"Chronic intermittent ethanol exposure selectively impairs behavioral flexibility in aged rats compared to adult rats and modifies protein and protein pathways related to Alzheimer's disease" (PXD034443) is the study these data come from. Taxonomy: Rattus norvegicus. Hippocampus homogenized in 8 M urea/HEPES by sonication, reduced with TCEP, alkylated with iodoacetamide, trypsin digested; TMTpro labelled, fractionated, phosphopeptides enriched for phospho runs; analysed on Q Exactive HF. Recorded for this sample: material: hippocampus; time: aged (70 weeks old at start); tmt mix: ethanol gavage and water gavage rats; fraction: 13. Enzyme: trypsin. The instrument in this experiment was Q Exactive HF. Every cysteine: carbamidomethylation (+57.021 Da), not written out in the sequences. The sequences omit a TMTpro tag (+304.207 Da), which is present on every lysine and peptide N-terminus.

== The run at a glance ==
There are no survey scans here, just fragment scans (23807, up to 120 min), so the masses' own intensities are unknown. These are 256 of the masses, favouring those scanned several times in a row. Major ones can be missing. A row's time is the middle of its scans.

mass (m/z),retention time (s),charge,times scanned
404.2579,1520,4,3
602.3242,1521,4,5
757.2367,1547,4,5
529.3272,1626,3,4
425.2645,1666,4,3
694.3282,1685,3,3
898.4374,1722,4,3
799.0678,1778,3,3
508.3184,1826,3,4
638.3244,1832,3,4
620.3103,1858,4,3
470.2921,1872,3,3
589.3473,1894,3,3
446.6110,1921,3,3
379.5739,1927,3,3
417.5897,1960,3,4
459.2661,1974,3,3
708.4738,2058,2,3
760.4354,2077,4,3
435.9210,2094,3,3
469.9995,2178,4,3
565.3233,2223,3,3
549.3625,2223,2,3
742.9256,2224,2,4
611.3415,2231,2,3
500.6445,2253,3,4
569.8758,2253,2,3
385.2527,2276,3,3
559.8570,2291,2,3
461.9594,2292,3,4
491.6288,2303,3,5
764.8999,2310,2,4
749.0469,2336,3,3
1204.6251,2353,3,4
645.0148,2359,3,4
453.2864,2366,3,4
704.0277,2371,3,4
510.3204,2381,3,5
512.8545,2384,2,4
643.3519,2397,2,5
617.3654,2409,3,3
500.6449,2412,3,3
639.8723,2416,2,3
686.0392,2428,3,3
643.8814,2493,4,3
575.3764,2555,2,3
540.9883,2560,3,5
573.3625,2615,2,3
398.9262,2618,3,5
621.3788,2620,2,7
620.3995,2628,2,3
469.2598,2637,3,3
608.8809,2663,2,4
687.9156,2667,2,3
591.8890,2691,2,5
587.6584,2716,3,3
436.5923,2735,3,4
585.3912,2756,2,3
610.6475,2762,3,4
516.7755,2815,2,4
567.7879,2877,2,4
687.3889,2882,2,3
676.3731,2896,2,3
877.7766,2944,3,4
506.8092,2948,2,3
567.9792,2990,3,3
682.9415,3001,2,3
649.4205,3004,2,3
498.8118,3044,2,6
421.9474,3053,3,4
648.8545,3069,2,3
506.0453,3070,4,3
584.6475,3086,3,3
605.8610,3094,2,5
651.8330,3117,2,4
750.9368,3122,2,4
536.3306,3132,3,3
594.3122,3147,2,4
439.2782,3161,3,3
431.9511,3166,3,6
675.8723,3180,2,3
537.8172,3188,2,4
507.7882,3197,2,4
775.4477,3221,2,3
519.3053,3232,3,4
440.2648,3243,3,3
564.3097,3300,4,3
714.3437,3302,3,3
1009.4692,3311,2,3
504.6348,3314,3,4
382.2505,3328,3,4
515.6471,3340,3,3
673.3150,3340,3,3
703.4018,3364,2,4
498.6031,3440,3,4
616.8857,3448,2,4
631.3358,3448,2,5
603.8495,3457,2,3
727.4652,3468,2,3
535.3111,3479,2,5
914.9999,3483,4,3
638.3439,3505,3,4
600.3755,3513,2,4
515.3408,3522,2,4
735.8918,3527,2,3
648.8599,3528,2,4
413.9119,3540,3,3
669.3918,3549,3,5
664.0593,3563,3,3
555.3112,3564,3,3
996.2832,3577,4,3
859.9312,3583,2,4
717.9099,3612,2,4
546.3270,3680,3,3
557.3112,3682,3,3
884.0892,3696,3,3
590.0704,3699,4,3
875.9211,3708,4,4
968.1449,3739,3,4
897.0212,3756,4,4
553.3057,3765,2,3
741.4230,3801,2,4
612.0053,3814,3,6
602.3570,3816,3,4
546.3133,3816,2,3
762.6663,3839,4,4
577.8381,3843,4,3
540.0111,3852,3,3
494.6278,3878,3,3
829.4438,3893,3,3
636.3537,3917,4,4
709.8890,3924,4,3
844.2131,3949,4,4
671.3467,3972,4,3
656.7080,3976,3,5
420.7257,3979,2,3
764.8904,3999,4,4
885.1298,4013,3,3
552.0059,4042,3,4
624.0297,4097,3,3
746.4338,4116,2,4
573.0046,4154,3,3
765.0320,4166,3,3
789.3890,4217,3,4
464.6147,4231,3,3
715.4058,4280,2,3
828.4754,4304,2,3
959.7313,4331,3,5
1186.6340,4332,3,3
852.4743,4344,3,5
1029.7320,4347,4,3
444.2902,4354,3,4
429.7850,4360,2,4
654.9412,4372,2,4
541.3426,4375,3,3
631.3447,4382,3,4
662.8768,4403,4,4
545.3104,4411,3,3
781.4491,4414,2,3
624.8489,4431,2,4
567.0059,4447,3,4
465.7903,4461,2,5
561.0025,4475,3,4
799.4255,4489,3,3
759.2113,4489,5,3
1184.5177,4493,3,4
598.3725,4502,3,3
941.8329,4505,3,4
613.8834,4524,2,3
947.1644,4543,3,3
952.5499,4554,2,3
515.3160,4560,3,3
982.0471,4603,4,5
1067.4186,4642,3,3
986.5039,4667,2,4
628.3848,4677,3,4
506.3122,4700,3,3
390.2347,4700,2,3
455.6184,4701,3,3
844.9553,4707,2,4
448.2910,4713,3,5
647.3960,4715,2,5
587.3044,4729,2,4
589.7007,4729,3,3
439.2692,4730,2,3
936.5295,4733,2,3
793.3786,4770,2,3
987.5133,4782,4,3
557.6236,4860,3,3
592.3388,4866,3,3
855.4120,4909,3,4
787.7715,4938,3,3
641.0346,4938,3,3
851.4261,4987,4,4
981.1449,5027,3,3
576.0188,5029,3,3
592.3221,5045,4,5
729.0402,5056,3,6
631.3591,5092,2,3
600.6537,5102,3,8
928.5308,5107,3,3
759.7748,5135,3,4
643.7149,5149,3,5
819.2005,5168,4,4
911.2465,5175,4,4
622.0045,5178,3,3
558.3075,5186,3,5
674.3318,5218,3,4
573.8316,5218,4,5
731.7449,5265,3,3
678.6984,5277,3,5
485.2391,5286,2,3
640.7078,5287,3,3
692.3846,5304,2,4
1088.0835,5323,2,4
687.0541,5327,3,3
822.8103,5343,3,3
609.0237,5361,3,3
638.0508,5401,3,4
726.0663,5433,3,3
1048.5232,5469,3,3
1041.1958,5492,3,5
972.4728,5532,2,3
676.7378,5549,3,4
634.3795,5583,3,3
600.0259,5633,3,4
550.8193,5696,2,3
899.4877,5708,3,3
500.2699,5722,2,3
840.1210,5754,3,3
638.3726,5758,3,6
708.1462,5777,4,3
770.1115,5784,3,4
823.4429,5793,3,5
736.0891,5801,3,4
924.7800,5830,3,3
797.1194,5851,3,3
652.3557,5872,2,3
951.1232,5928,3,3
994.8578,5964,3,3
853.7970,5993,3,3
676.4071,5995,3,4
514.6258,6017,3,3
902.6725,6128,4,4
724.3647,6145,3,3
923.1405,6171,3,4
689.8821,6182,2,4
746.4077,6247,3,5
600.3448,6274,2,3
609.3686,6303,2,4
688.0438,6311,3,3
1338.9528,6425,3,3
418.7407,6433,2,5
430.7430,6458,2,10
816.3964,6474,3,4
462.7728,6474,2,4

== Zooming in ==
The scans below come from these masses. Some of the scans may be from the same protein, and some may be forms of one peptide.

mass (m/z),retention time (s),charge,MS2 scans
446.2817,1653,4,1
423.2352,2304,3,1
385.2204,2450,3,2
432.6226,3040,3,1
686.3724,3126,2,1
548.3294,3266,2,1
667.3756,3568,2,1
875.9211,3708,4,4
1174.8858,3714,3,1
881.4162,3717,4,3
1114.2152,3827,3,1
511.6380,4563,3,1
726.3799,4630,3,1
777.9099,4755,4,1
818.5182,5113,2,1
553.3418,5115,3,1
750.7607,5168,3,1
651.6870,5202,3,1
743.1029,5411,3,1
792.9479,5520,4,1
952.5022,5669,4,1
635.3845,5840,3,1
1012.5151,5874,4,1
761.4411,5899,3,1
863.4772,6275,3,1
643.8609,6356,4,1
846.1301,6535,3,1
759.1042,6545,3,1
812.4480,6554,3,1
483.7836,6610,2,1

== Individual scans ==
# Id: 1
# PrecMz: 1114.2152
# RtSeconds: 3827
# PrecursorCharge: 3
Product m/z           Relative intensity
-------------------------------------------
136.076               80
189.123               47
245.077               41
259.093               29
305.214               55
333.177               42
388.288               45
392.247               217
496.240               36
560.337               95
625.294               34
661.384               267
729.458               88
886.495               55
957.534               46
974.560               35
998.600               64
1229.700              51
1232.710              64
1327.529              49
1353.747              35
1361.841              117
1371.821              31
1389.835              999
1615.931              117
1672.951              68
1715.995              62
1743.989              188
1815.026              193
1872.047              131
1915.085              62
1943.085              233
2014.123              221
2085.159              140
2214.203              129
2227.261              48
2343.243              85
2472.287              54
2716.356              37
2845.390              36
Peak labels: immonium Y = 136.076; y2 = 189.123; int. ED = 245.077; int. EE = 259.093; cleaved tag = 305.214; y4 = 333.177; b1 = 392.247; y5 = 496.240; b3 = 560.337; b4 = 661.384; int. PQAK = 729.458; b6 = 886.495; b7 = 957.534; y12 = 1327.529; a8 = 1361.841; b8-H2O = 1371.821; b8 = 1389.835; b10 = 1615.931; b11 = 1672.951; a12 = 1715.995; b12 = 1743.989; b13 = 1815.026; b14 = 1872.047; a15 = 1915.085; b15 = 1943.085; b16 = 2014.123; b17 = 2085.159; b18 = 2214.203; b19 = 2343.243; b20 = 2472.287; b22 = 2716.356; b23 = 2845.390
Best hit: SPATPQAKPEGAAGAAAEEEEDEYSGGL
Estimated probability: 0.99
Source protein: Gamma-soluble NSF attachment protein (Napg, A6IXL2)

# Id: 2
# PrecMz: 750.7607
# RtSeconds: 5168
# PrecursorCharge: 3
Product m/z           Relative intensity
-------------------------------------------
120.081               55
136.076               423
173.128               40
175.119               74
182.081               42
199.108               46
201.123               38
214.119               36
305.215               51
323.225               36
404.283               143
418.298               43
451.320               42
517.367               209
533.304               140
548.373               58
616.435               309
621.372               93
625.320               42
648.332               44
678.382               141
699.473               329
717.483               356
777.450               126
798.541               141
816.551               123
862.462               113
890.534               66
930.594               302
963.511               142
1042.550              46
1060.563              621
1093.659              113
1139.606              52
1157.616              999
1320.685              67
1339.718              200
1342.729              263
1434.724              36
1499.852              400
Peak labels: immonium Y = 136.076; int. VT-CO = 173.128; y1 = 175.119; int. PT = 199.108; int. VT = 201.123; int. VN = 214.119; cleaved tag = 305.215; b1 = 404.283; b2 = 517.367; y5 = 533.304; b3 = 616.435; int. PPTITD = 625.320; y6 = 648.332; b4-H2O = 699.473; b4 = 717.483; b5-H2O = 798.541; b5 = 816.551; y8 = 862.462; b6 = 930.594; y9 = 963.511; y10-H2O = 1042.550; y10 = 1060.563; b7 = 1093.659; y11-H2O = 1139.606; y11 = 1157.616; y12 = 1320.685; y13 = 1434.724
Best hit: VLVTVNYPPTITDVTSAR
Estimated probability: 0.99
Source protein: IgLON family member 5 (Iglon5, A0ABK0LA63)

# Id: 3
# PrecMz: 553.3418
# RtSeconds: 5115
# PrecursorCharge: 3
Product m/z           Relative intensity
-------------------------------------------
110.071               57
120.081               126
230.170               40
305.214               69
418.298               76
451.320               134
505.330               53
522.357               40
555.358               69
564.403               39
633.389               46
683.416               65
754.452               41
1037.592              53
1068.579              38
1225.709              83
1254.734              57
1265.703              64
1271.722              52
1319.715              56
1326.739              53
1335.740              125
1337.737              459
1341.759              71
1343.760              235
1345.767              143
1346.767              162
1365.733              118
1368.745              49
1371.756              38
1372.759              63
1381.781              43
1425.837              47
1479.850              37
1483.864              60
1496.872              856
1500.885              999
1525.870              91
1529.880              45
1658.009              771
Peak labels: cleaved tag = 305.214; y1 = 451.320; y2-NH3 = 505.330; y2 = 522.357; y4-H2O = 754.452; b7 = 1037.592; y9 = 1254.734; p = 1658.009
Best hit: VANIIAEVAK with a sodium ion in place of a proton (+21.982 Da); the site is not settled
Estimated probability: 0.40
Not ruled out: something else, 0.60
Source protein: Rap1 GTPase-GDP dissociation stimulator 1 (Rap1gds1, A0A0G2K1D2), if the peptide is right

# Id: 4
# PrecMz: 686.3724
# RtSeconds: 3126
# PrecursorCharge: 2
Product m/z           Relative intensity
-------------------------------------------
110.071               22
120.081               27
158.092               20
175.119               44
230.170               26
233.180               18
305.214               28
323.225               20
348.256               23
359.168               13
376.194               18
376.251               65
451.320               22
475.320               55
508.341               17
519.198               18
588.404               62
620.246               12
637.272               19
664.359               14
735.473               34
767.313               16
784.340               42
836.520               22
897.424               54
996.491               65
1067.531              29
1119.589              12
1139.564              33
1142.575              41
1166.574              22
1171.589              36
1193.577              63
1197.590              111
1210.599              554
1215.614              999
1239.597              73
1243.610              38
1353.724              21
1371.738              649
Peak labels: immonium F = 120.081; y1-NH3 = 158.092; y1 = 175.119; cleaved tag = 305.214; a1 = 348.256; y4-NH3 = 359.168; y4 = 376.194; b1 = 376.251; b2 = 475.320; y5-NH3 = 519.198; b3 = 588.404; y6-NH3 = 620.246; y6 = 637.272; b4 = 735.473; y7-NH3 = 767.313; y7 = 784.340; b5 = 836.520; y8 = 897.424; y9 = 996.491; p = 1371.738
Best hit: AVIFTCGGSR
Estimated probability: 0.99
Source protein: Relaxin-3 (Rln3, Q8BFS3)

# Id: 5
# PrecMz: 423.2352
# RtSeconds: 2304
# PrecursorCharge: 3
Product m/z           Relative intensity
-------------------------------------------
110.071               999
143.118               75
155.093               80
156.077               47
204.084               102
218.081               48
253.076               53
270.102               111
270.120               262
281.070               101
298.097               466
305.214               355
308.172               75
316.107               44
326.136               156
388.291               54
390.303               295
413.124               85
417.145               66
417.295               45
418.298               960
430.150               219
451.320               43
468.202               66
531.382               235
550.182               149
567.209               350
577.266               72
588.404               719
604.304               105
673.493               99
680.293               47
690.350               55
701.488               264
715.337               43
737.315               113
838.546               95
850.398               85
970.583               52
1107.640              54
Peak labels: immonium H = 110.071; int. HC-CO = 270.102; y2 = 270.120; int. HC = 298.097; cleaved tag = 305.214; int. GIH = 308.172; a1 = 390.303; y3-NH3 = 413.124; b1 = 418.298; y3 = 430.150; int. GIHC = 468.202; b2 = 531.382; y4-NH3 = 550.182; y4 = 567.209; b3 = 588.404; a4 = 673.493; y5 = 680.293; b4 = 701.488; y6 = 737.315; b5 = 838.546; y7 = 850.398
Best hit: LLGIHCHN
Estimated probability: 0.99
Source protein: Rap1 GTPase-GDP dissociation stimulator 1 (Rap1gds1, A0A0G2K1D2)

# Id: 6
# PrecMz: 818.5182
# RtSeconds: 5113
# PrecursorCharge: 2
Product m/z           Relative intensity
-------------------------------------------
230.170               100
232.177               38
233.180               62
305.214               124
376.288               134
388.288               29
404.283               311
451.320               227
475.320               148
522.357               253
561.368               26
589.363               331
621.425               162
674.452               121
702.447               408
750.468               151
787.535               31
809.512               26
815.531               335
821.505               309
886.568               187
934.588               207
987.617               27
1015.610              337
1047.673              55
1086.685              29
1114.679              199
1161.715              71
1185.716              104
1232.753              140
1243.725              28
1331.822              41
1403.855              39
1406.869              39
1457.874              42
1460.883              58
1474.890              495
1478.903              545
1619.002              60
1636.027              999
Peak labels: cleaved tag = 305.214; a1 = 376.288; b1 = 404.283; y1 = 451.320; b2 = 475.320; y2 = 522.357; a3 = 561.368; b3 = 589.363; y3 = 621.425; a4 = 674.452; b4 = 702.447; y4 = 750.468; a5 = 787.535; p-H2O++ = 809.512; b5 = 815.531; y5 = 821.505; b6 = 886.568; y6 = 934.588; a7 = 987.617; b7 = 1015.610; y7 = 1047.673; a8 = 1086.685; b8 = 1114.679; y8 = 1161.715; b9 = 1185.716; y9 = 1232.753; p = 1636.027
Best hit: VANIIAEVAK
Estimated probability: 0.99
Source protein: Rap1 GTPase-GDP dissociation stimulator 1 (Rap1gds1, A0A0G2K1D2)

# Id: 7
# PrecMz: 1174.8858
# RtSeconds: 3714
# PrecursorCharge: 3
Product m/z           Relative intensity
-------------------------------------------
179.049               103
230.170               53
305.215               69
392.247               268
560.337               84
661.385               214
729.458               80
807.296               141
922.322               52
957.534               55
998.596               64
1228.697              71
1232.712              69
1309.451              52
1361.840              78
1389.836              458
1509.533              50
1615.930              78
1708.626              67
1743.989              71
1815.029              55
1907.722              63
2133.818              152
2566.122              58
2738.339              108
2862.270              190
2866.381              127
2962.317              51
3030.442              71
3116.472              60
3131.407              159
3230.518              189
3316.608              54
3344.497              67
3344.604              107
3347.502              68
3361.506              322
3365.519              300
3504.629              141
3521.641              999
Against scan 1, this peptide measures about 182.01 Da heavier. Shared peaks include that scan's b1, b3, b4, b7, b8, b10, b12 and b13. Moved by the same mass: scan 1's y12 to 1509.533 (y13 here).
Peak labels: y1 = 179.049; cleaved tag = 305.215; b1 = 392.247; b3 = 560.337; b4 = 661.385; int. PQAK = 729.458; y7 = 807.296; y8 = 922.322; b7 = 957.534; y11 = 1309.451; a8 = 1361.840; b8 = 1389.836; y13 = 1509.533; b10 = 1615.930; y16 = 1708.626; b12 = 1743.989; b13 = 1815.029; y19 = 1907.722; y21 = 2133.818; y22 = 2566.122; y25 = 2862.270; b24 = 3030.442; y28 = 3131.407; a28 = 3316.608; b28 = 3344.604
Best hit: SPATPQAKPEGAAGAAAEEEEDEYSGGLC + a sodium ion in place of a proton (+21.982 Da) (site open)
Estimated probability: 0.90
Source protein: Gamma-soluble NSF attachment protein (Napg, A6IXL2)

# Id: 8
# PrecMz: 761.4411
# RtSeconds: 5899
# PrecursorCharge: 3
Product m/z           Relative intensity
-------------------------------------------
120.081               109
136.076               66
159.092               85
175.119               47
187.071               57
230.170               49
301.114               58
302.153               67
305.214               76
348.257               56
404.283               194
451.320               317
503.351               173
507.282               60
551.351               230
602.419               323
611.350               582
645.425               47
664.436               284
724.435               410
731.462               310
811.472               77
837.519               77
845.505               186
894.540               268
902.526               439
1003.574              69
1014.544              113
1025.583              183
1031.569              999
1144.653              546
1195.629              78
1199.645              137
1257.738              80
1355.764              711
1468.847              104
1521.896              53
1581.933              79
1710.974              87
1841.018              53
Peak labels: int. GE = 187.071; int. ENG = 301.114; int. IMG = 302.153; cleaved tag = 305.214; b1 = 404.283; y1 = 451.320; b2 = 503.351; b3 = 602.419; y2 = 611.350; y3 = 724.435; b4 = 731.462; y4 = 837.519; b5 = 845.505; y5 = 894.540; b6 = 902.526; a7 = 1003.574; b7-NH3 = 1014.544; y6 = 1025.583; b7 = 1031.569; b8 = 1144.653; b9 = 1257.738
Best hit: VVVENGELIMGILCK
Estimated probability: 0.99
Source protein: DNA-directed RNA polymerase subunit (Polr2a, D4A5A6)

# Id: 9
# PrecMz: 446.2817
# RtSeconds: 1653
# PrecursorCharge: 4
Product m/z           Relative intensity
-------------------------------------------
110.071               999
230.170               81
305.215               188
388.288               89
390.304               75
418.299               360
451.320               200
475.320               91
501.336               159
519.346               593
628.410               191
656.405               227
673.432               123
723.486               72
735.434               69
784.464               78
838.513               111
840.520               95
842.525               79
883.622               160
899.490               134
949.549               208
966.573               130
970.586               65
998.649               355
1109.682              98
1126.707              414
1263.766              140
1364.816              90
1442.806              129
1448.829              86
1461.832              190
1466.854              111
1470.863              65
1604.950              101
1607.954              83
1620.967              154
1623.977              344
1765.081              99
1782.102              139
Peak labels: immonium H = 110.071; cleaved tag = 305.215; a1 = 390.304; b1 = 418.299; y1 = 451.320; b2-H2O = 501.336; b2 = 519.346; a3 = 628.410; b3 = 656.405; b4 = 784.464; y2 = 883.622; b5 = 899.490; y3 = 998.649; y4-NH3 = 1109.682; y4 = 1126.707; y5 = 1263.766; y6 = 1364.816; p = 1782.102
Best hit: LTHQDKK
Estimated probability: 0.99
Source protein: E3 ubiquitin-protein ligase TRIP12 (Trip12, F1LP64)

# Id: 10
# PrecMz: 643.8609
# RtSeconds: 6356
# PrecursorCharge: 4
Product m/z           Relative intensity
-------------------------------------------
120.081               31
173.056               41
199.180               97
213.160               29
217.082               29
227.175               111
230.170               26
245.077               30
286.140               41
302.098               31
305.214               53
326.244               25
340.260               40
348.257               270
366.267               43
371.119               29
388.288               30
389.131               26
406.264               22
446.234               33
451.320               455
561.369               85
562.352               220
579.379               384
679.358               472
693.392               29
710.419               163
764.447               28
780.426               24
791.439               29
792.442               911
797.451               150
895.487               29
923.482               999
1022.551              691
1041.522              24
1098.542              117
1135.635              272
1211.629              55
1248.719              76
Peak labels: int. GD = 173.056; int. LL-CO = 199.180; int. VL = 213.160; int. ES = 217.082; int. LL = 227.175; int. DE = 245.077; int. LGD = 286.140; int. GDE = 302.098; cleaved tag = 305.214; int. VLL = 326.244; int. LLL = 340.260; int. GDES = 389.131; b1 = 406.264; y1 = 451.320; y2-H2O = 561.369; y2-NH3 = 562.352; y2 = 579.379; b4 = 679.358; y3-NH3 = 693.392; y3 = 710.419; a5 = 764.447; y4-NH3 = 780.426; b5 = 792.442; y4 = 797.451; a6 = 895.487; b6 = 923.482; b7 = 1022.551; y6 = 1041.522; y7 = 1098.542; b8 = 1135.635; y8 = 1211.629; b9 = 1248.719
Best hit: TASDLMVLLLLGDESMQK
Estimated probability: 0.99
Source protein: Rap1 GTPase-GDP dissociation stimulator 1 (Rap1gds1, A0A0G2K1D2)

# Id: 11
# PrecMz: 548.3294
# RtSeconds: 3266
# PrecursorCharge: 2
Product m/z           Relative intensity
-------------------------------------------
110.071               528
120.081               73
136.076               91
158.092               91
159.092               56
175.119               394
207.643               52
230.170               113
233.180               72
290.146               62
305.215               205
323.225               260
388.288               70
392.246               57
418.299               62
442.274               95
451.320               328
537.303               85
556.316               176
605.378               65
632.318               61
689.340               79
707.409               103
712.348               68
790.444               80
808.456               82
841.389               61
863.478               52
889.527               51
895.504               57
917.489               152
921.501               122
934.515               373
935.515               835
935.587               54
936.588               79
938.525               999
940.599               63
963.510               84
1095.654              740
Peak labels: y1-NH3 = 158.092; y1 = 175.119; cleaved tag = 305.215; b2 = 537.303; b4 = 707.409; b5-H2O = 790.444; b5 = 808.456; p = 1095.654
Best hit: MTLGTLR
Estimated probability: 0.65
Not ruled out: something else, 0.35
Source protein: ATP-binding cassette sub-family D member 3 (Abcd3, P16970), if the peptide is right

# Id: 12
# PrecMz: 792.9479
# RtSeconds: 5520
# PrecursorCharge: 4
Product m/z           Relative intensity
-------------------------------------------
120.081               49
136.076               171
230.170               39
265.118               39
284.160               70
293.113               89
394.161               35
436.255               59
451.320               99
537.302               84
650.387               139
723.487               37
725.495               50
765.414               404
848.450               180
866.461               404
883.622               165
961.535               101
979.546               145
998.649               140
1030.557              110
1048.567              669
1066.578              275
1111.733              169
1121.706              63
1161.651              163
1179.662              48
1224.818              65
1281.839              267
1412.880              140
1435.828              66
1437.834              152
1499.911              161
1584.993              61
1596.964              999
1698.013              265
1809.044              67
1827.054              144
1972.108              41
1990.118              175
Peak labels: immonium Y = 136.076; int. YE-CO = 265.118; int. YE = 293.113; int. YET = 394.161; b1 = 436.255; y1 = 451.320; b2 = 537.302; b3 = 650.387; b4 = 765.414; b5-H2O = 848.450; b5 = 866.461; y2 = 883.622; b6-H2O = 961.535; b6 = 979.546; y3 = 998.649; b7-H2O = 1048.567; b7 = 1066.578; y4 = 1111.733; b8-H2O = 1161.651; b8 = 1179.662; y5 = 1224.818; y6 = 1281.839; y7 = 1412.880; y8 = 1499.911; y9 = 1596.964; y10 = 1698.013; y11-H2O = 1809.044; y11 = 1827.054; y12-H2O = 1972.108; y12 = 1990.118
Best hit: MTLDTLSIYETPSMGLLDKK
Estimated probability: 0.99
Source protein: Eukaryotic translation initiation factor 3 subunit B (Eif3b, Q4G061)

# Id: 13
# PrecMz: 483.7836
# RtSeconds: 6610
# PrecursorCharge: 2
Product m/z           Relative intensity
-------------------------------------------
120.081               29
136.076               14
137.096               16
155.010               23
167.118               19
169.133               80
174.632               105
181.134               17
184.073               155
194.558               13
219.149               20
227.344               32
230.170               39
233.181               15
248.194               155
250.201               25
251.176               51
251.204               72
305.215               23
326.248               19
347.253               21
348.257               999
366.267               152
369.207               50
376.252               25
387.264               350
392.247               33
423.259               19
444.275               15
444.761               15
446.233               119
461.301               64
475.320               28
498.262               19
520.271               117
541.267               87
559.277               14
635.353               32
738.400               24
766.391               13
Peak labels: none
Best hit: not identified

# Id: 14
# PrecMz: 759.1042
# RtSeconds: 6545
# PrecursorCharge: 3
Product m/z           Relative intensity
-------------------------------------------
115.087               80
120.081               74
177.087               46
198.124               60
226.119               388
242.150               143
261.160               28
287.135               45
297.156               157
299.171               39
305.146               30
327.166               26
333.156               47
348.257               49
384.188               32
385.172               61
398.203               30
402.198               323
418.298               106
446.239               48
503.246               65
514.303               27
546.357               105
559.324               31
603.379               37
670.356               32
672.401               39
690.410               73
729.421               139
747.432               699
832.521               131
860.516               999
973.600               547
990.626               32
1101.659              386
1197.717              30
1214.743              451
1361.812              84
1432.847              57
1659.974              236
Peak labels: immonium F = 120.081; y2 = 177.087; int. PQ-CO = 198.124; int. PQ = 226.119; int. LQ = 242.150; int. LF = 261.160; y3-H2O = 287.135; int. PQA = 297.156; int. ANL = 299.171; y3 = 305.146; int. TPQ = 327.166; int. FAN = 333.156; y4-H2O = 384.188; y4-NH3 = 385.172; int. TPQA = 398.203; y4 = 402.198; b1 = 418.298; int. LFAN = 446.239; y5 = 503.246; b2 = 546.357; b3 = 603.379; b4-H2O = 672.401; b4 = 690.410; y7 = 729.421; b5 = 747.432; a6 = 832.521; b6 = 860.516; b7 = 973.600; b8 = 1101.659; b9-NH3 = 1197.717; b9 = 1214.743; b10 = 1361.812; b11 = 1432.847; b13 = 1659.974
Best hit: IQGSGILQLFANLLTPQAS
Estimated probability: 0.99
Source protein: Rap1 GTPase-GDP dissociation stimulator 1 (Rap1gds1, A0A0G2K1D2)

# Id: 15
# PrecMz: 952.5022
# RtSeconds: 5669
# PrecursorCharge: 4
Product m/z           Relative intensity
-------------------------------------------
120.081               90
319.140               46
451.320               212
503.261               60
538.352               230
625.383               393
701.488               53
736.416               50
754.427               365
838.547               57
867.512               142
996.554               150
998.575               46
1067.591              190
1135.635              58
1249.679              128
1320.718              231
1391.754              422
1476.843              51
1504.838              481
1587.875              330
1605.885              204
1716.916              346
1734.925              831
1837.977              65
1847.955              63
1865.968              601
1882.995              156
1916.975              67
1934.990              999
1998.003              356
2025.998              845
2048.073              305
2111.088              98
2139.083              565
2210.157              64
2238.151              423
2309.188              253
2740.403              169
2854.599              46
Peak labels: immonium F = 120.081; int. FGN = 319.140; y1 = 451.320; y2 = 538.352; y3 = 625.383; b4 = 701.488; y4-H2O = 736.416; y4 = 754.427; b5 = 838.547; y5 = 867.512; y6 = 996.554; b6 = 998.575; y7 = 1067.591; b7 = 1135.635; b8 = 1249.679; b9 = 1320.718; b10 = 1391.754; a11 = 1476.843; b11 = 1504.838; b12-H2O = 1587.875; b12 = 1605.885; b13-H2O = 1716.916; b13 = 1734.925; a14 = 1837.977; b14-H2O = 1847.955; b14 = 1865.968; a15 = 1998.003; b15 = 2025.998; a16 = 2111.088; b16 = 2139.083; a17 = 2210.157; b17 = 2238.151; b18 = 2309.188; b22 = 2740.403
Best hit: LLGIHCHNAALTEMCLVAFGNLAELESSK
Estimated probability: 0.99
Source protein: Rap1 GTPase-GDP dissociation stimulator 1 (Rap1gds1, A0A0G2K1D2)

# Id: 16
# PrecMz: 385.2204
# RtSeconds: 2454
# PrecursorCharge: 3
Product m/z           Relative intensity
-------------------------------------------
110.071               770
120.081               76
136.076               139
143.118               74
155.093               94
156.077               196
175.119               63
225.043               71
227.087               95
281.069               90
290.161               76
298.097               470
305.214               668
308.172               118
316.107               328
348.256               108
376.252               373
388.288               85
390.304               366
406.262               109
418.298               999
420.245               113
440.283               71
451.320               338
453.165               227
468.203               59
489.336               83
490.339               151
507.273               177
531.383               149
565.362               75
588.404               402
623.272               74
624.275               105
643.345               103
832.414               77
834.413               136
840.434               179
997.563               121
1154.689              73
Compared with scan 5, the neutral mass is about 114.04 Da lighter. The peaks in common include that scan's b1, b2 and b3. Shifted by that mass: scan 5's y2 to 156.077 (y1 here), y3 to 316.107 (y2 here), y4 to 453.165 (y3 here), y6 to 623.272 (y5 here).
Peak labels: immonium H = 110.071; y1 = 156.077; y3++ = 227.087; y2-H2O = 298.097; cleaved tag = 305.214; int. GIH = 308.172; y2 = 316.107; a1 = 390.304; b1 = 418.298; y3 = 453.165; int. GIHC = 468.203; b2 = 531.383; b3 = 588.404; y5 = 623.272
Best hit: LLGIHCH
Estimated probability: 0.99
Source protein: Rap1 GTPase-GDP dissociation stimulator 1 (Rap1gds1, A0A0G2K1D2)

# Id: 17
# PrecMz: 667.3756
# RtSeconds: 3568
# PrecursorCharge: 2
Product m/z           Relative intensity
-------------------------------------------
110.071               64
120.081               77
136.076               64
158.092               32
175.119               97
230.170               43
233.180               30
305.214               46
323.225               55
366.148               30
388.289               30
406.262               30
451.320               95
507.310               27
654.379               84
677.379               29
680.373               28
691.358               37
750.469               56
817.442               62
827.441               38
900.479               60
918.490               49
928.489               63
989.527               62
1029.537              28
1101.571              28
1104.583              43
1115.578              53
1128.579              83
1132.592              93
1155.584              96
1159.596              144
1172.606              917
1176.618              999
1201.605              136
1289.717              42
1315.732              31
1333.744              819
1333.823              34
Peak labels: immonium F = 120.081; immonium Y = 136.076; y1-NH3 = 158.092; y1 = 175.119; cleaved tag = 305.214; b1 = 406.262; b2 = 507.310; b3 = 654.379; y6 = 680.373; b4 = 817.442; y7 = 827.441; b5-H2O = 900.479; b5 = 918.490; y8 = 928.489; b6 = 989.527; p = 1333.744
Best hit: TTFYTALGR
Estimated probability: 0.99
Source protein: Exportin 7 (Xpo7, F1LQM9)

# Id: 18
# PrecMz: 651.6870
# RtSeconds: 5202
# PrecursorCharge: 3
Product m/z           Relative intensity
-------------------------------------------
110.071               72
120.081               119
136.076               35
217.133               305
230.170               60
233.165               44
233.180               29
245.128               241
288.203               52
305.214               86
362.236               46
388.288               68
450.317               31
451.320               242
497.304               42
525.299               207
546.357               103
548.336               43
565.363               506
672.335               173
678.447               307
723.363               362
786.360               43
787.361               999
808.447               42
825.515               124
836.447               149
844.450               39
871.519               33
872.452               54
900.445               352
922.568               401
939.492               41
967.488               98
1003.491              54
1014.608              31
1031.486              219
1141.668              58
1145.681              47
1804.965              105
Peak labels: immonium F = 120.081; immonium Y = 136.076; int. PF-CO = 217.133; int. PF = 245.128; cleaved tag = 305.214; b1 = 362.236; y1 = 451.320; a2 = 497.304; b2 = 525.299; y2-NH3 = 548.336; y2 = 565.363; b3 = 672.335; y3 = 678.447; b4-CH4SO = 723.363; b4 = 787.361; y4 = 825.515; b5-CH4SO = 836.447; a5 = 872.452; b5 = 900.445; y5 = 922.568; b6-CH4SO = 967.488; a6 = 1003.491; b6 = 1031.486
Best hit: GYM(+15.99)DLMPFINK
Estimated probability: 0.99
Source protein: Thioredoxin-like protein 1 (Txnl1, Q920J4)

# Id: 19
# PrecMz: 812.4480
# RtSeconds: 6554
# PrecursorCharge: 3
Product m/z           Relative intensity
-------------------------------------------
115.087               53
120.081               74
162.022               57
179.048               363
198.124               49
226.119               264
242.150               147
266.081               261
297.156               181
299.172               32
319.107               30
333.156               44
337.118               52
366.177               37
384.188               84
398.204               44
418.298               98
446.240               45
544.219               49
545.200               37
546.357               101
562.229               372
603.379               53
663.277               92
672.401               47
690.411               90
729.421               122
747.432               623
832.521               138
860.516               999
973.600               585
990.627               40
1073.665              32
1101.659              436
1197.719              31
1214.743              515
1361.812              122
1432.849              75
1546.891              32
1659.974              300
Compared with scan 14, the neutral mass is about 160.03 Da heavier. Recurring here: scan 14's b5, b6, b7, b8, b9, b10, b11 and b13. Moved by the same mass: scan 14's y2 to 337.118 (y3 here), y4 to 562.229 (y5 here), y5 to 663.277 (y6 here).
Peak labels: immonium F = 120.081; y1 = 179.048; int. PQ-CO = 198.124; int. PQ = 226.119; int. LQ = 242.150; y2 = 266.081; int. PQA = 297.156; int. ANL = 299.172; y3-H2O = 319.107; int. FAN = 333.156; y3 = 337.118; int. PQAS = 384.188; int. TPQA = 398.204; b1 = 418.298; int. LFAN = 446.240; y5-H2O = 544.219; y5-NH3 = 545.200; b2 = 546.357; y5 = 562.229; b3 = 603.379; y6 = 663.277; b4-H2O = 672.401; b4 = 690.411; b5-H2O = 729.421; b5 = 747.432; a6 = 832.521; b6 = 860.516; b7 = 973.600; a8 = 1073.665; b8 = 1101.659; b9-NH3 = 1197.719; b9 = 1214.743; b10 = 1361.812; b11 = 1432.849; b12 = 1546.891; b13 = 1659.974
Best hit: IQGSGILQLFANLLTPQASC
Estimated probability: 0.99
Source protein: Rap1 GTPase-GDP dissociation stimulator 1 (Rap1gds1, A0A0G2K1D2)

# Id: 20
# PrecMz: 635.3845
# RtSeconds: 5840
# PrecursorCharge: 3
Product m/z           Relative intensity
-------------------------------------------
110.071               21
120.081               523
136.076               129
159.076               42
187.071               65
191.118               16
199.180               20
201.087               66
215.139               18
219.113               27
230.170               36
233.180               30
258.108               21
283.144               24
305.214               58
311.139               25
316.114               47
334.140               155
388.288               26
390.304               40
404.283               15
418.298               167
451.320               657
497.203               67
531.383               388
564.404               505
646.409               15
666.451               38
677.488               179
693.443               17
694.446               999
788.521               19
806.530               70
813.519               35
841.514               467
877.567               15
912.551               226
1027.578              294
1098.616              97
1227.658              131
Peak labels: immonium F = 120.081; immonium Y = 136.076; int. AD-CO = 159.076; int. AD = 187.071; int. FA-CO = 191.118; int. AE = 201.087; int. FA = 219.113; int. ADA = 258.108; int. YF-CO = 283.144; cleaved tag = 305.214; int. YF = 311.139; int. DAE = 316.114; int. FAD = 334.140; a1 = 390.304; b1 = 418.298; y1 = 451.320; int. YFAD = 497.203; b2 = 531.383; y2 = 564.404; a3 = 666.451; y3 = 677.488; b3 = 694.446; y4-H2O = 788.521; y4 = 806.530; a4 = 813.519; b4 = 841.514; y5 = 877.567; b5 = 912.551; b6 = 1027.578; b7 = 1098.616; b8 = 1227.658
Best hit: IIYFADAELLK
Estimated probability: 0.99
Source protein: E3 ubiquitin-protein ligase TRIP12 (Trip12, F1LP64)

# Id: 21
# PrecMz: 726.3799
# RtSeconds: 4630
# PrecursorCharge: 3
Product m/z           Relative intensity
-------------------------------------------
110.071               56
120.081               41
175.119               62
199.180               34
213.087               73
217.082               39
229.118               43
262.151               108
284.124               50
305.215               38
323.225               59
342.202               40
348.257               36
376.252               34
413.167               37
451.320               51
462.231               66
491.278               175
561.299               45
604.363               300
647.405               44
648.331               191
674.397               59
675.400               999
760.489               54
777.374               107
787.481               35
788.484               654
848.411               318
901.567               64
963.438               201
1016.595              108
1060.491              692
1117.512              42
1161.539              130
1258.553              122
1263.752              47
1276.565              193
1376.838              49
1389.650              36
Peak labels: y1 = 175.119; int. PD = 213.087; int. DT = 217.082; int. DL = 229.118; y2 = 262.151; int. PDA = 284.124; cleaved tag = 305.215; int. LID = 342.202; a1 = 348.257; b1 = 376.252; int. PDAE = 413.167; y4 = 462.231; b2 = 491.278; y5 = 561.299; b3 = 604.363; a4 = 647.405; y6 = 648.331; b4 = 675.400; a5 = 760.489; y7 = 777.374; b5 = 788.484; y8 = 848.411; b6 = 901.567; y9 = 963.438; b7 = 1016.595; y10 = 1060.491; y11 = 1161.539; y12-H2O = 1258.553; y12 = 1276.565; y13 = 1389.650
Best hit: ADLALIDTPDAESVAESR
Estimated probability: 0.99
Source protein: Multiple PDZ domain protein (Mpdz, O55164)

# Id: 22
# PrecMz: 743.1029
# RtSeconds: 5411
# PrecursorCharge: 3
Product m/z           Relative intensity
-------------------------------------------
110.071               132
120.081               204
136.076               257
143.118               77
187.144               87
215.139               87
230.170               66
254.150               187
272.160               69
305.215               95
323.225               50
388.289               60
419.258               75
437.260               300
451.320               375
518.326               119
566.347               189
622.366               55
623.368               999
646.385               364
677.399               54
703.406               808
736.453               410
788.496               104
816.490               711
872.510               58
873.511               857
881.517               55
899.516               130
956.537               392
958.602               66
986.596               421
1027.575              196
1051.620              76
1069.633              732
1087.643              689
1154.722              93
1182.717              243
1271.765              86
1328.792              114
Peak labels: immonium Y = 136.076; int. IT-CO = 187.144; int. IT = 215.139; int. GIT-H2O = 254.150; int. GIT = 272.160; cleaved tag = 305.215; b1 = 419.258; y1 = 451.320; b2 = 518.326; y2 = 566.347; y3 = 623.368; b3 = 646.385; b4 = 703.406; y4 = 736.453; a5 = 788.496; b5 = 816.490; b6 = 873.511; y5 = 899.516; y6 = 956.537; a7 = 958.602; b7 = 986.596; y7 = 1027.575; b8-H2O = 1069.633; b8 = 1087.643; b9-H2O = 1182.717; b10 = 1271.765; b11 = 1328.792
Best hit: NVQGLGITIAGYIGDK
Estimated probability: 0.99
Source protein: Multiple PDZ domain protein (Mpdz, O55164)

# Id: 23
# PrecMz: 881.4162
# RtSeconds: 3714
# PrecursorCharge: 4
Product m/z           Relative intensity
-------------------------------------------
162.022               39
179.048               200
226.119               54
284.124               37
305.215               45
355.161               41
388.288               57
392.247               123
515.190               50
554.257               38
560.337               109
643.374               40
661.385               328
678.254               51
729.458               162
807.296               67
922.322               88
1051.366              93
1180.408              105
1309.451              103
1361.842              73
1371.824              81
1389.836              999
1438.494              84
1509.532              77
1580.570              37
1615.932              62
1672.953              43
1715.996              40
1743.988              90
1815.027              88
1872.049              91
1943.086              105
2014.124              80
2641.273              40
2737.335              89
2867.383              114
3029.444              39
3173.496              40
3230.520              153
Peak labels: none
Best hit: no reliable match

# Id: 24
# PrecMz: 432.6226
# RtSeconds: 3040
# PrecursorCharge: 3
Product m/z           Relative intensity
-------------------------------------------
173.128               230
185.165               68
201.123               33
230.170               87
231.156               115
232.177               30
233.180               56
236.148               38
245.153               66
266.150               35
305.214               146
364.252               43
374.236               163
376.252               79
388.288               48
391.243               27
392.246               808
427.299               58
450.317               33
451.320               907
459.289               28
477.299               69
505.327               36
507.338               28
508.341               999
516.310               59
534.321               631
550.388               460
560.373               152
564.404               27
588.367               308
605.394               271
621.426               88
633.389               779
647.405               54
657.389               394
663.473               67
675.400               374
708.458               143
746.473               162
Peak labels: cleaved tag = 305.214; b1 = 376.252; y1 = 451.320; b2-H2O = 459.289; b2 = 477.299; b3-H2O = 516.310; b3 = 534.321; y2 = 550.388; a4 = 605.394; b4 = 633.389; y3 = 663.473; b5 = 746.473
Best hit: ATGVIVK
Estimated probability: 0.99
Source protein: Multiple PDZ domain protein (Mpdz, O55164)

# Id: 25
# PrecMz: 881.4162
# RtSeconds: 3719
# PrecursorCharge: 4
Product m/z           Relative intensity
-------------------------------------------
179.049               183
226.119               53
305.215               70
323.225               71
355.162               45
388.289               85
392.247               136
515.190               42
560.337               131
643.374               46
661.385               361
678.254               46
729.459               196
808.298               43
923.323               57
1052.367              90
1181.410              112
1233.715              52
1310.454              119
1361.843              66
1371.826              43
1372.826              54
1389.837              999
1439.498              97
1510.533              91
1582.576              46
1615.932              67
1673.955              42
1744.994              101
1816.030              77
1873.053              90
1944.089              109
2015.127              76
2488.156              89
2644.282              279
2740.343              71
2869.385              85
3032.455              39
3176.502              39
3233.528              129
The same neutral mass and time as scan 7, whose b3, b4, b8 and b10 are here too. So it is probably the same peptide, although on its own this scan gives no match.
Peak labels: none
Best hit: unassigned

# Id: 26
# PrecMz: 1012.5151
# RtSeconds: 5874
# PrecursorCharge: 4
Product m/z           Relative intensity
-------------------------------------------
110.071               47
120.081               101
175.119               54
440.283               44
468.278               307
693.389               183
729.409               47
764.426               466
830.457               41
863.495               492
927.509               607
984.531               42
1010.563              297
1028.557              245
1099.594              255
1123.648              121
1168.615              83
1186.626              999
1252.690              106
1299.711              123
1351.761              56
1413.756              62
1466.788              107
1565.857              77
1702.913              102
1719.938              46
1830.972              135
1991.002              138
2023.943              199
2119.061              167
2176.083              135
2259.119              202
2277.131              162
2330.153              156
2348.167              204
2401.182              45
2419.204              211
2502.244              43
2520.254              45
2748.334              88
Peak labels: immonium H = 110.071; immonium F = 120.081; y1 = 175.119; a1 = 440.283; b1 = 468.278; b3 = 693.389; y5 = 729.409; b4 = 764.426; y6 = 830.457; b5 = 863.495; y7 = 927.509; b6 = 1010.563; y8 = 1028.557; y9 = 1099.594; b7 = 1123.648; y10-H2O = 1168.615; y10 = 1186.626; b8 = 1252.690; y11 = 1299.711; b9 = 1351.761; y12 = 1413.756; b10 = 1466.788; b11 = 1565.857; b12 = 1702.913; b13 = 1830.972; b14 = 1991.002; b15 = 2119.061; b16 = 2176.083; b17-H2O = 2259.119; b17 = 2277.131; b18-H2O = 2330.153; b18 = 2348.167; b19-H2O = 2401.182; b19 = 2419.204; b20-H2O = 2502.244; b20 = 2520.254; b22 = 2748.334
Best hit: YPQAVFLEVDVHQCQGTAATNNISATPTFLFFR
Estimated probability: 0.99
Source protein: Thioredoxin-like protein 1 (Txnl1, Q920J4)

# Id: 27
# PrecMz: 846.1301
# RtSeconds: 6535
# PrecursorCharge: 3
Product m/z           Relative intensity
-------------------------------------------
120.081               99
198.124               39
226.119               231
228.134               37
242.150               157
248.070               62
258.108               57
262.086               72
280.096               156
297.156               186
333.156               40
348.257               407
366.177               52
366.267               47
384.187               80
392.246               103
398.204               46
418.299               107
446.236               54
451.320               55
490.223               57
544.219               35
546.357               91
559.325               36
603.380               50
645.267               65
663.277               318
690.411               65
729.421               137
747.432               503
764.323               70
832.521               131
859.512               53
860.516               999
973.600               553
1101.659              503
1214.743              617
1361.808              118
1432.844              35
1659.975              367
Relative to scan 19, this peptide measures about 101.05 Da heavier. The peaks in common include that scan's b5, b6, b7, b8, b9, b10, b11 and b13. Shifted by that mass: scan 19's y1 to 280.096 (y2 here), y5 to 663.277 (y6 here), y6 to 764.323 (y7 here).
Peak labels: immonium F = 120.081; int. PQ-CO = 198.124; int. PQ = 226.119; int. NL = 228.134; int. LQ = 242.150; int. SC = 248.070; y2-H2O = 262.086; y2 = 280.096; int. PQA = 297.156; int. FAN = 333.156; int. PQAS = 384.187; int. TPQA = 398.204; b1 = 418.299; int. PQASC = 544.219; b2 = 546.357; b3 = 603.380; y6-H2O = 645.267; y6 = 663.277; b4 = 690.411; b5-H2O = 729.421; b5 = 747.432; y7 = 764.323; a6 = 832.521; b6 = 860.516; b7 = 973.600; b8 = 1101.659; b9 = 1214.743; b10 = 1361.808; b11 = 1432.844; b13 = 1659.975
Best hit: IQGSGILQLFANLLTPQASCT
Estimated probability: 0.99
Source protein: Rap1 GTPase-GDP dissociation stimulator 1 (Rap1gds1, A0A0G2K1D2)

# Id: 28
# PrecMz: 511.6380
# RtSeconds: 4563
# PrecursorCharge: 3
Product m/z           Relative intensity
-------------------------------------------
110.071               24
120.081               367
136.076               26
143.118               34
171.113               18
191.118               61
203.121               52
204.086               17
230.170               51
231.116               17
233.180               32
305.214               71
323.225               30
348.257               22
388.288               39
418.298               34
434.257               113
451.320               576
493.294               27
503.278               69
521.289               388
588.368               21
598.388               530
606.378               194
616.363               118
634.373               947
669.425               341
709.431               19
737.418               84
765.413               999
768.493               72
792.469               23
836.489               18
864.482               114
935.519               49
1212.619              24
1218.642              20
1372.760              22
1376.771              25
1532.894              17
Peak labels: immonium F = 120.081; int. VA-CO = 143.118; int. VA = 171.113; int. MV-CO = 203.121; int. MV = 231.116; cleaved tag = 305.214; b1 = 434.257; y1 = 451.320; a2 = 493.294; b2-H2O = 503.278; b2 = 521.289; y2 = 598.388; a3 = 606.378; b3-H2O = 616.363; b3 = 634.373; y3 = 669.425; a4 = 737.418; b4 = 765.413; y4 = 768.493; a5 = 836.489; b5 = 864.482; b6 = 935.519; p = 1532.894
Best hit: ESIMVAFK
Estimated probability: 0.99
Source protein: Aquaporin-4 (Aqp4, P47863)

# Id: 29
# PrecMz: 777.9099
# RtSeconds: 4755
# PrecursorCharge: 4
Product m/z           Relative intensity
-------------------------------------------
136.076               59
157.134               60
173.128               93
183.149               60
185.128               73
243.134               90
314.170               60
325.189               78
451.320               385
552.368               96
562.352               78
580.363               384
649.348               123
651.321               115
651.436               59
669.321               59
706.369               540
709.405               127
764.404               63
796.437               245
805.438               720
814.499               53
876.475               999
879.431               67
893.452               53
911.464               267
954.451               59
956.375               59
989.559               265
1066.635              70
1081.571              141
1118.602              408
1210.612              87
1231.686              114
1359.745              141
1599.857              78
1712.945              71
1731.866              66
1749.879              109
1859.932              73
Peak labels: int. AL-CO = 157.134; int. AL = 185.128; int. LE = 243.134; int. ALE = 314.170; int. PLN = 325.189; y1 = 451.320; y2-H2O = 562.352; y2 = 580.363; b3 = 649.348; int. PLNSQE = 669.321; b4 = 706.369; y3 = 709.405; y4 = 796.437; b5 = 805.438; b6 = 876.475; y5-H2O = 893.452; y5 = 911.464; b7 = 989.559; y7 = 1081.571; b8 = 1118.602; y8 = 1210.612; b9 = 1231.686; b10 = 1359.745; y13-H2O = 1731.866; y13 = 1749.879; y14-H2O = 1859.932
Best hit: TQDGVALEIQPLNSQEGLDSEEK
Estimated probability: 0.99
Source protein: Plasma membrane calcium-transporting ATPase 4 (Atp2b4, Q64542)

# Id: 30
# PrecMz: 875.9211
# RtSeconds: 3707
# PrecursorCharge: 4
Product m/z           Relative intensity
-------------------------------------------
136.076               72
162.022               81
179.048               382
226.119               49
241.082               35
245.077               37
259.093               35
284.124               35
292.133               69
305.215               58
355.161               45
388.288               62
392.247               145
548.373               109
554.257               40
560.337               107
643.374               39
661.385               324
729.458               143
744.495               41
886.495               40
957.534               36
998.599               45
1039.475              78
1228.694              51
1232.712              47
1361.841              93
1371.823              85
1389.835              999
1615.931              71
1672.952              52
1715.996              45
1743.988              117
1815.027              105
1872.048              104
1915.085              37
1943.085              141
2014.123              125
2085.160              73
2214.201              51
Compared with scan 7, this peptide measures about 21.98 Da lighter. Shared peaks include that scan's b3, b4, b7, b8, b10, b12, b13 and y1.
Peak labels: immonium Y = 136.076; y1 = 179.048; int. PQ = 226.119; int. EE-H2O = 241.082; int. ED = 245.077; int. EE = 259.093; int. PEG = 284.124; y2 = 292.133; cleaved tag = 305.215; int. PEGA = 355.161; b1 = 392.247; b3 = 560.337; b4-H2O = 643.374; b4 = 661.385; int. PQAK = 729.458; b6 = 886.495; b7 = 957.534; a8 = 1361.841; b8-H2O = 1371.823; b8 = 1389.835; b10 = 1615.931; b11 = 1672.952; a12 = 1715.996; b12 = 1743.988; b13 = 1815.027; b14 = 1872.048; a15 = 1915.085; b15 = 1943.085; b16 = 2014.123; b17 = 2085.160; b18 = 2214.201
Best hit: SPATPQAKPEGAAGAAAEEEEDEYSGGLC
Estimated probability: 0.99
Source protein: Gamma-soluble NSF attachment protein (Napg, A6IXL2)

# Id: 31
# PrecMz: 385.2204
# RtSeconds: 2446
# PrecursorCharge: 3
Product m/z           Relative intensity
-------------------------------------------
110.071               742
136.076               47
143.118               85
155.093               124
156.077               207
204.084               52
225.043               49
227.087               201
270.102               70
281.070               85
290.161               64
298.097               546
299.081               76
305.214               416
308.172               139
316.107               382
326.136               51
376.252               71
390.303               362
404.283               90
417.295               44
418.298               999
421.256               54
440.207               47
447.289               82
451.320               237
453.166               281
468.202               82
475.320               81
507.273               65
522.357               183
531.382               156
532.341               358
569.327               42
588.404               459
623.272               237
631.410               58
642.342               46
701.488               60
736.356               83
Same precursor as scan 16 and at about the same time. Recurring here: scan 16's b1, b2, b3, y1, y2, y3, y3++ and y5.
Peak labels: immonium H = 110.071; y1 = 156.077; y3++ = 227.087; y2-H2O = 298.097; cleaved tag = 305.214; int. GIH = 308.172; y2 = 316.107; a1 = 390.303; b1 = 418.298; int. LGIH = 421.256; y3 = 453.166; int. GIHC = 468.202; b2 = 531.382; b3 = 588.404; y5 = 623.272; b4 = 701.488; y6 = 736.356
Best hit: LLGIHCH
Estimated probability: 0.99
Source protein: Rap1 GTPase-GDP dissociation stimulator 1 (Rap1gds1, A0A0G2K1D2)

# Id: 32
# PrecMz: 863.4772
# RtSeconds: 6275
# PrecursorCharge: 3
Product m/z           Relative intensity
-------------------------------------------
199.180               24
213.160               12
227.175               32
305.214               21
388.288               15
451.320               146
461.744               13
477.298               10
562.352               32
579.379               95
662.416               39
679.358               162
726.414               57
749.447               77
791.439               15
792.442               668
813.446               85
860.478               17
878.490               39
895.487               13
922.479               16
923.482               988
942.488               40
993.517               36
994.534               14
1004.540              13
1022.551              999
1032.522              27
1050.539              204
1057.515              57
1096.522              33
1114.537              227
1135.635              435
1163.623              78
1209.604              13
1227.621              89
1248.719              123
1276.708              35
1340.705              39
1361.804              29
Against scan 10, the neutral mass is about 16.00 Da heavier. Shared peaks include that scan's b4, b5, b6, b7, b8, b9, y1 and y2. Shifted by that mass: that scan's y3 to 726.414, y4 to 813.446, y6 to 1057.515, y7 to 1114.537, y8 to 1227.621.
Peak labels: int. LL-CO = 199.180; int. VL = 213.160; int. LL = 227.175; cleaved tag = 305.214; y1 = 451.320; b2 = 477.298; y2-NH3 = 562.352; y2 = 579.379; y3-CH4SO = 662.416; b4 = 679.358; y3 = 726.414; y4-CH4SO = 749.447; b5 = 792.442; y4 = 813.446; y5-CH4SO = 878.490; a6 = 895.487; b6 = 923.482; y5 = 942.488; y6-CH4SO = 993.517; b7-H2O = 1004.540; b7 = 1022.551; y7-CH4SO = 1050.539; y6 = 1057.515; y7-H2O = 1096.522; y7 = 1114.537; b8 = 1135.635; y8-CH4SO = 1163.623; y8-H2O = 1209.604; y8 = 1227.621; b9 = 1248.719; y9-CH4SO = 1276.708; y9 = 1340.705; b10 = 1361.804
Best hit: TASDLMVLLLLGDESM(+15.99)QK
Estimated probability: 0.99
Source protein: Rap1 GTPase-GDP dissociation stimulator 1 (Rap1gds1, A0A0G2K1D2)

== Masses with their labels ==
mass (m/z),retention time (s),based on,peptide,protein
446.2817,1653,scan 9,LTHQDKK,Trip12
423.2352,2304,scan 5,LLGIHCHN,Rap1gds1
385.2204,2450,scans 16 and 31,LLGIHCH,Rap1gds1
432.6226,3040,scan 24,ATGVIVK,Mpdz
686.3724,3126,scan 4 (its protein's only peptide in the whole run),AVIFTCGGSR,Rln3 (rests on one peptide)
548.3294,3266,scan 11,MTLGTLR (uncertain),"Abcd3, if the peptide is right"
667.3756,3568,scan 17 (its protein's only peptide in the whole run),TTFYTALGR,Xpo7 (rests on one peptide)
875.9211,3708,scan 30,SPATPQAKPEGAAGAAAEEEEDEYSGGLC,Napg
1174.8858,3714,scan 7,SPATPQAKPEGAAGAAAEEEEDEYSGGLC with a sodium ion in place of a proton (+21.982 Da); the site is not settled,Napg
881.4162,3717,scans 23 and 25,unassigned,-
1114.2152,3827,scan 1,SPATPQAKPEGAAGAAAEEEEDEYSGGL,Napg
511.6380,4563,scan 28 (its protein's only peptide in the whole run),ESIMVAFK,Aqp4 (rests on one peptide)
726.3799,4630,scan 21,ADLALIDTPDAESVAESR,Mpdz
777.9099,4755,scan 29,TQDGVALEIQPLNSQEGLDSEEK,Atp2b4
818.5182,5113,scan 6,VANIIAEVAK,Rap1gds1
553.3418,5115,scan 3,"VANIIAEVAK plus a sodium ion in place of a proton (+21.982 Da), site not determined (only a guess)","Rap1gds1, if the peptide is right"
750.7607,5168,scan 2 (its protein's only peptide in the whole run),VLVTVNYPPTITDVTSAR,Iglon5 (rests on one peptide)
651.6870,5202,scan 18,GYM(+15.99)DLMPFINK,Txnl1
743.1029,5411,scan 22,NVQGLGITIAGYIGDK,Mpdz
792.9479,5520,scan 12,MTLDTLSIYETPSMGLLDKK,Eif3b
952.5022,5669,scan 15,LLGIHCHNAALTEMCLVAFGNLAELESSK,Rap1gds1
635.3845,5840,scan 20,IIYFADAELLK,Trip12
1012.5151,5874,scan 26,YPQAVFLEVDVHQCQGTAATNNISATPTFLFFR,Txnl1
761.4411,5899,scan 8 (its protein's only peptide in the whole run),VVVENGELIMGILCK,Polr2a (rests on one peptide)
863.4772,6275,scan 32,TASDLMVLLLLGDESM(+15.99)QK,Rap1gds1
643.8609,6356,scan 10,TASDLMVLLLLGDESMQK,Rap1gds1
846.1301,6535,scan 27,IQGSGILQLFANLLTPQASCT,Rap1gds1
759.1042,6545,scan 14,IQGSGILQLFANLLTPQAS,Rap1gds1
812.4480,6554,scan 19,IQGSGILQLFANLLTPQASC,Rap1gds1
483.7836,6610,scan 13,unassigned,-

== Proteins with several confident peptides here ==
- Scans 1, 7 and 30: 2 peptides of Gamma-soluble NSF attachment protein (Napg, A6IXL2). These scans cover residues 284-312 of its 312 residues.
- Scans 5, 6, 10, 14, 15, 16, 19, 27, 31 and 32: 8 peptides of Rap1 GTPase-GDP dissociation stimulator 1 (Rap1gds1, A0A0G2K1D2). These scans cover residues 45-65, 68-77, 188-216 and 291-308 of its 607 residues. Scan 3 may belong here too.
- Scans 9 and 20: 2 peptides of E3 ubiquitin-protein ligase TRIP12 (Trip12, F1LP64). These scans cover residues 617-623 and 898-908 of its 2025 residues.
- Scans 18 and 26: 2 peptides of Thioredoxin-like protein 1 (Txnl1, Q920J4). These scans cover residues 51-83 and 122-132 of its 289 residues.
- Scans 21, 22 and 24: 3 peptides of Multiple PDZ domain protein (Mpdz, O55164). These scans cover residues 277-283, 383-398 and 815-832 of its 2054 residues.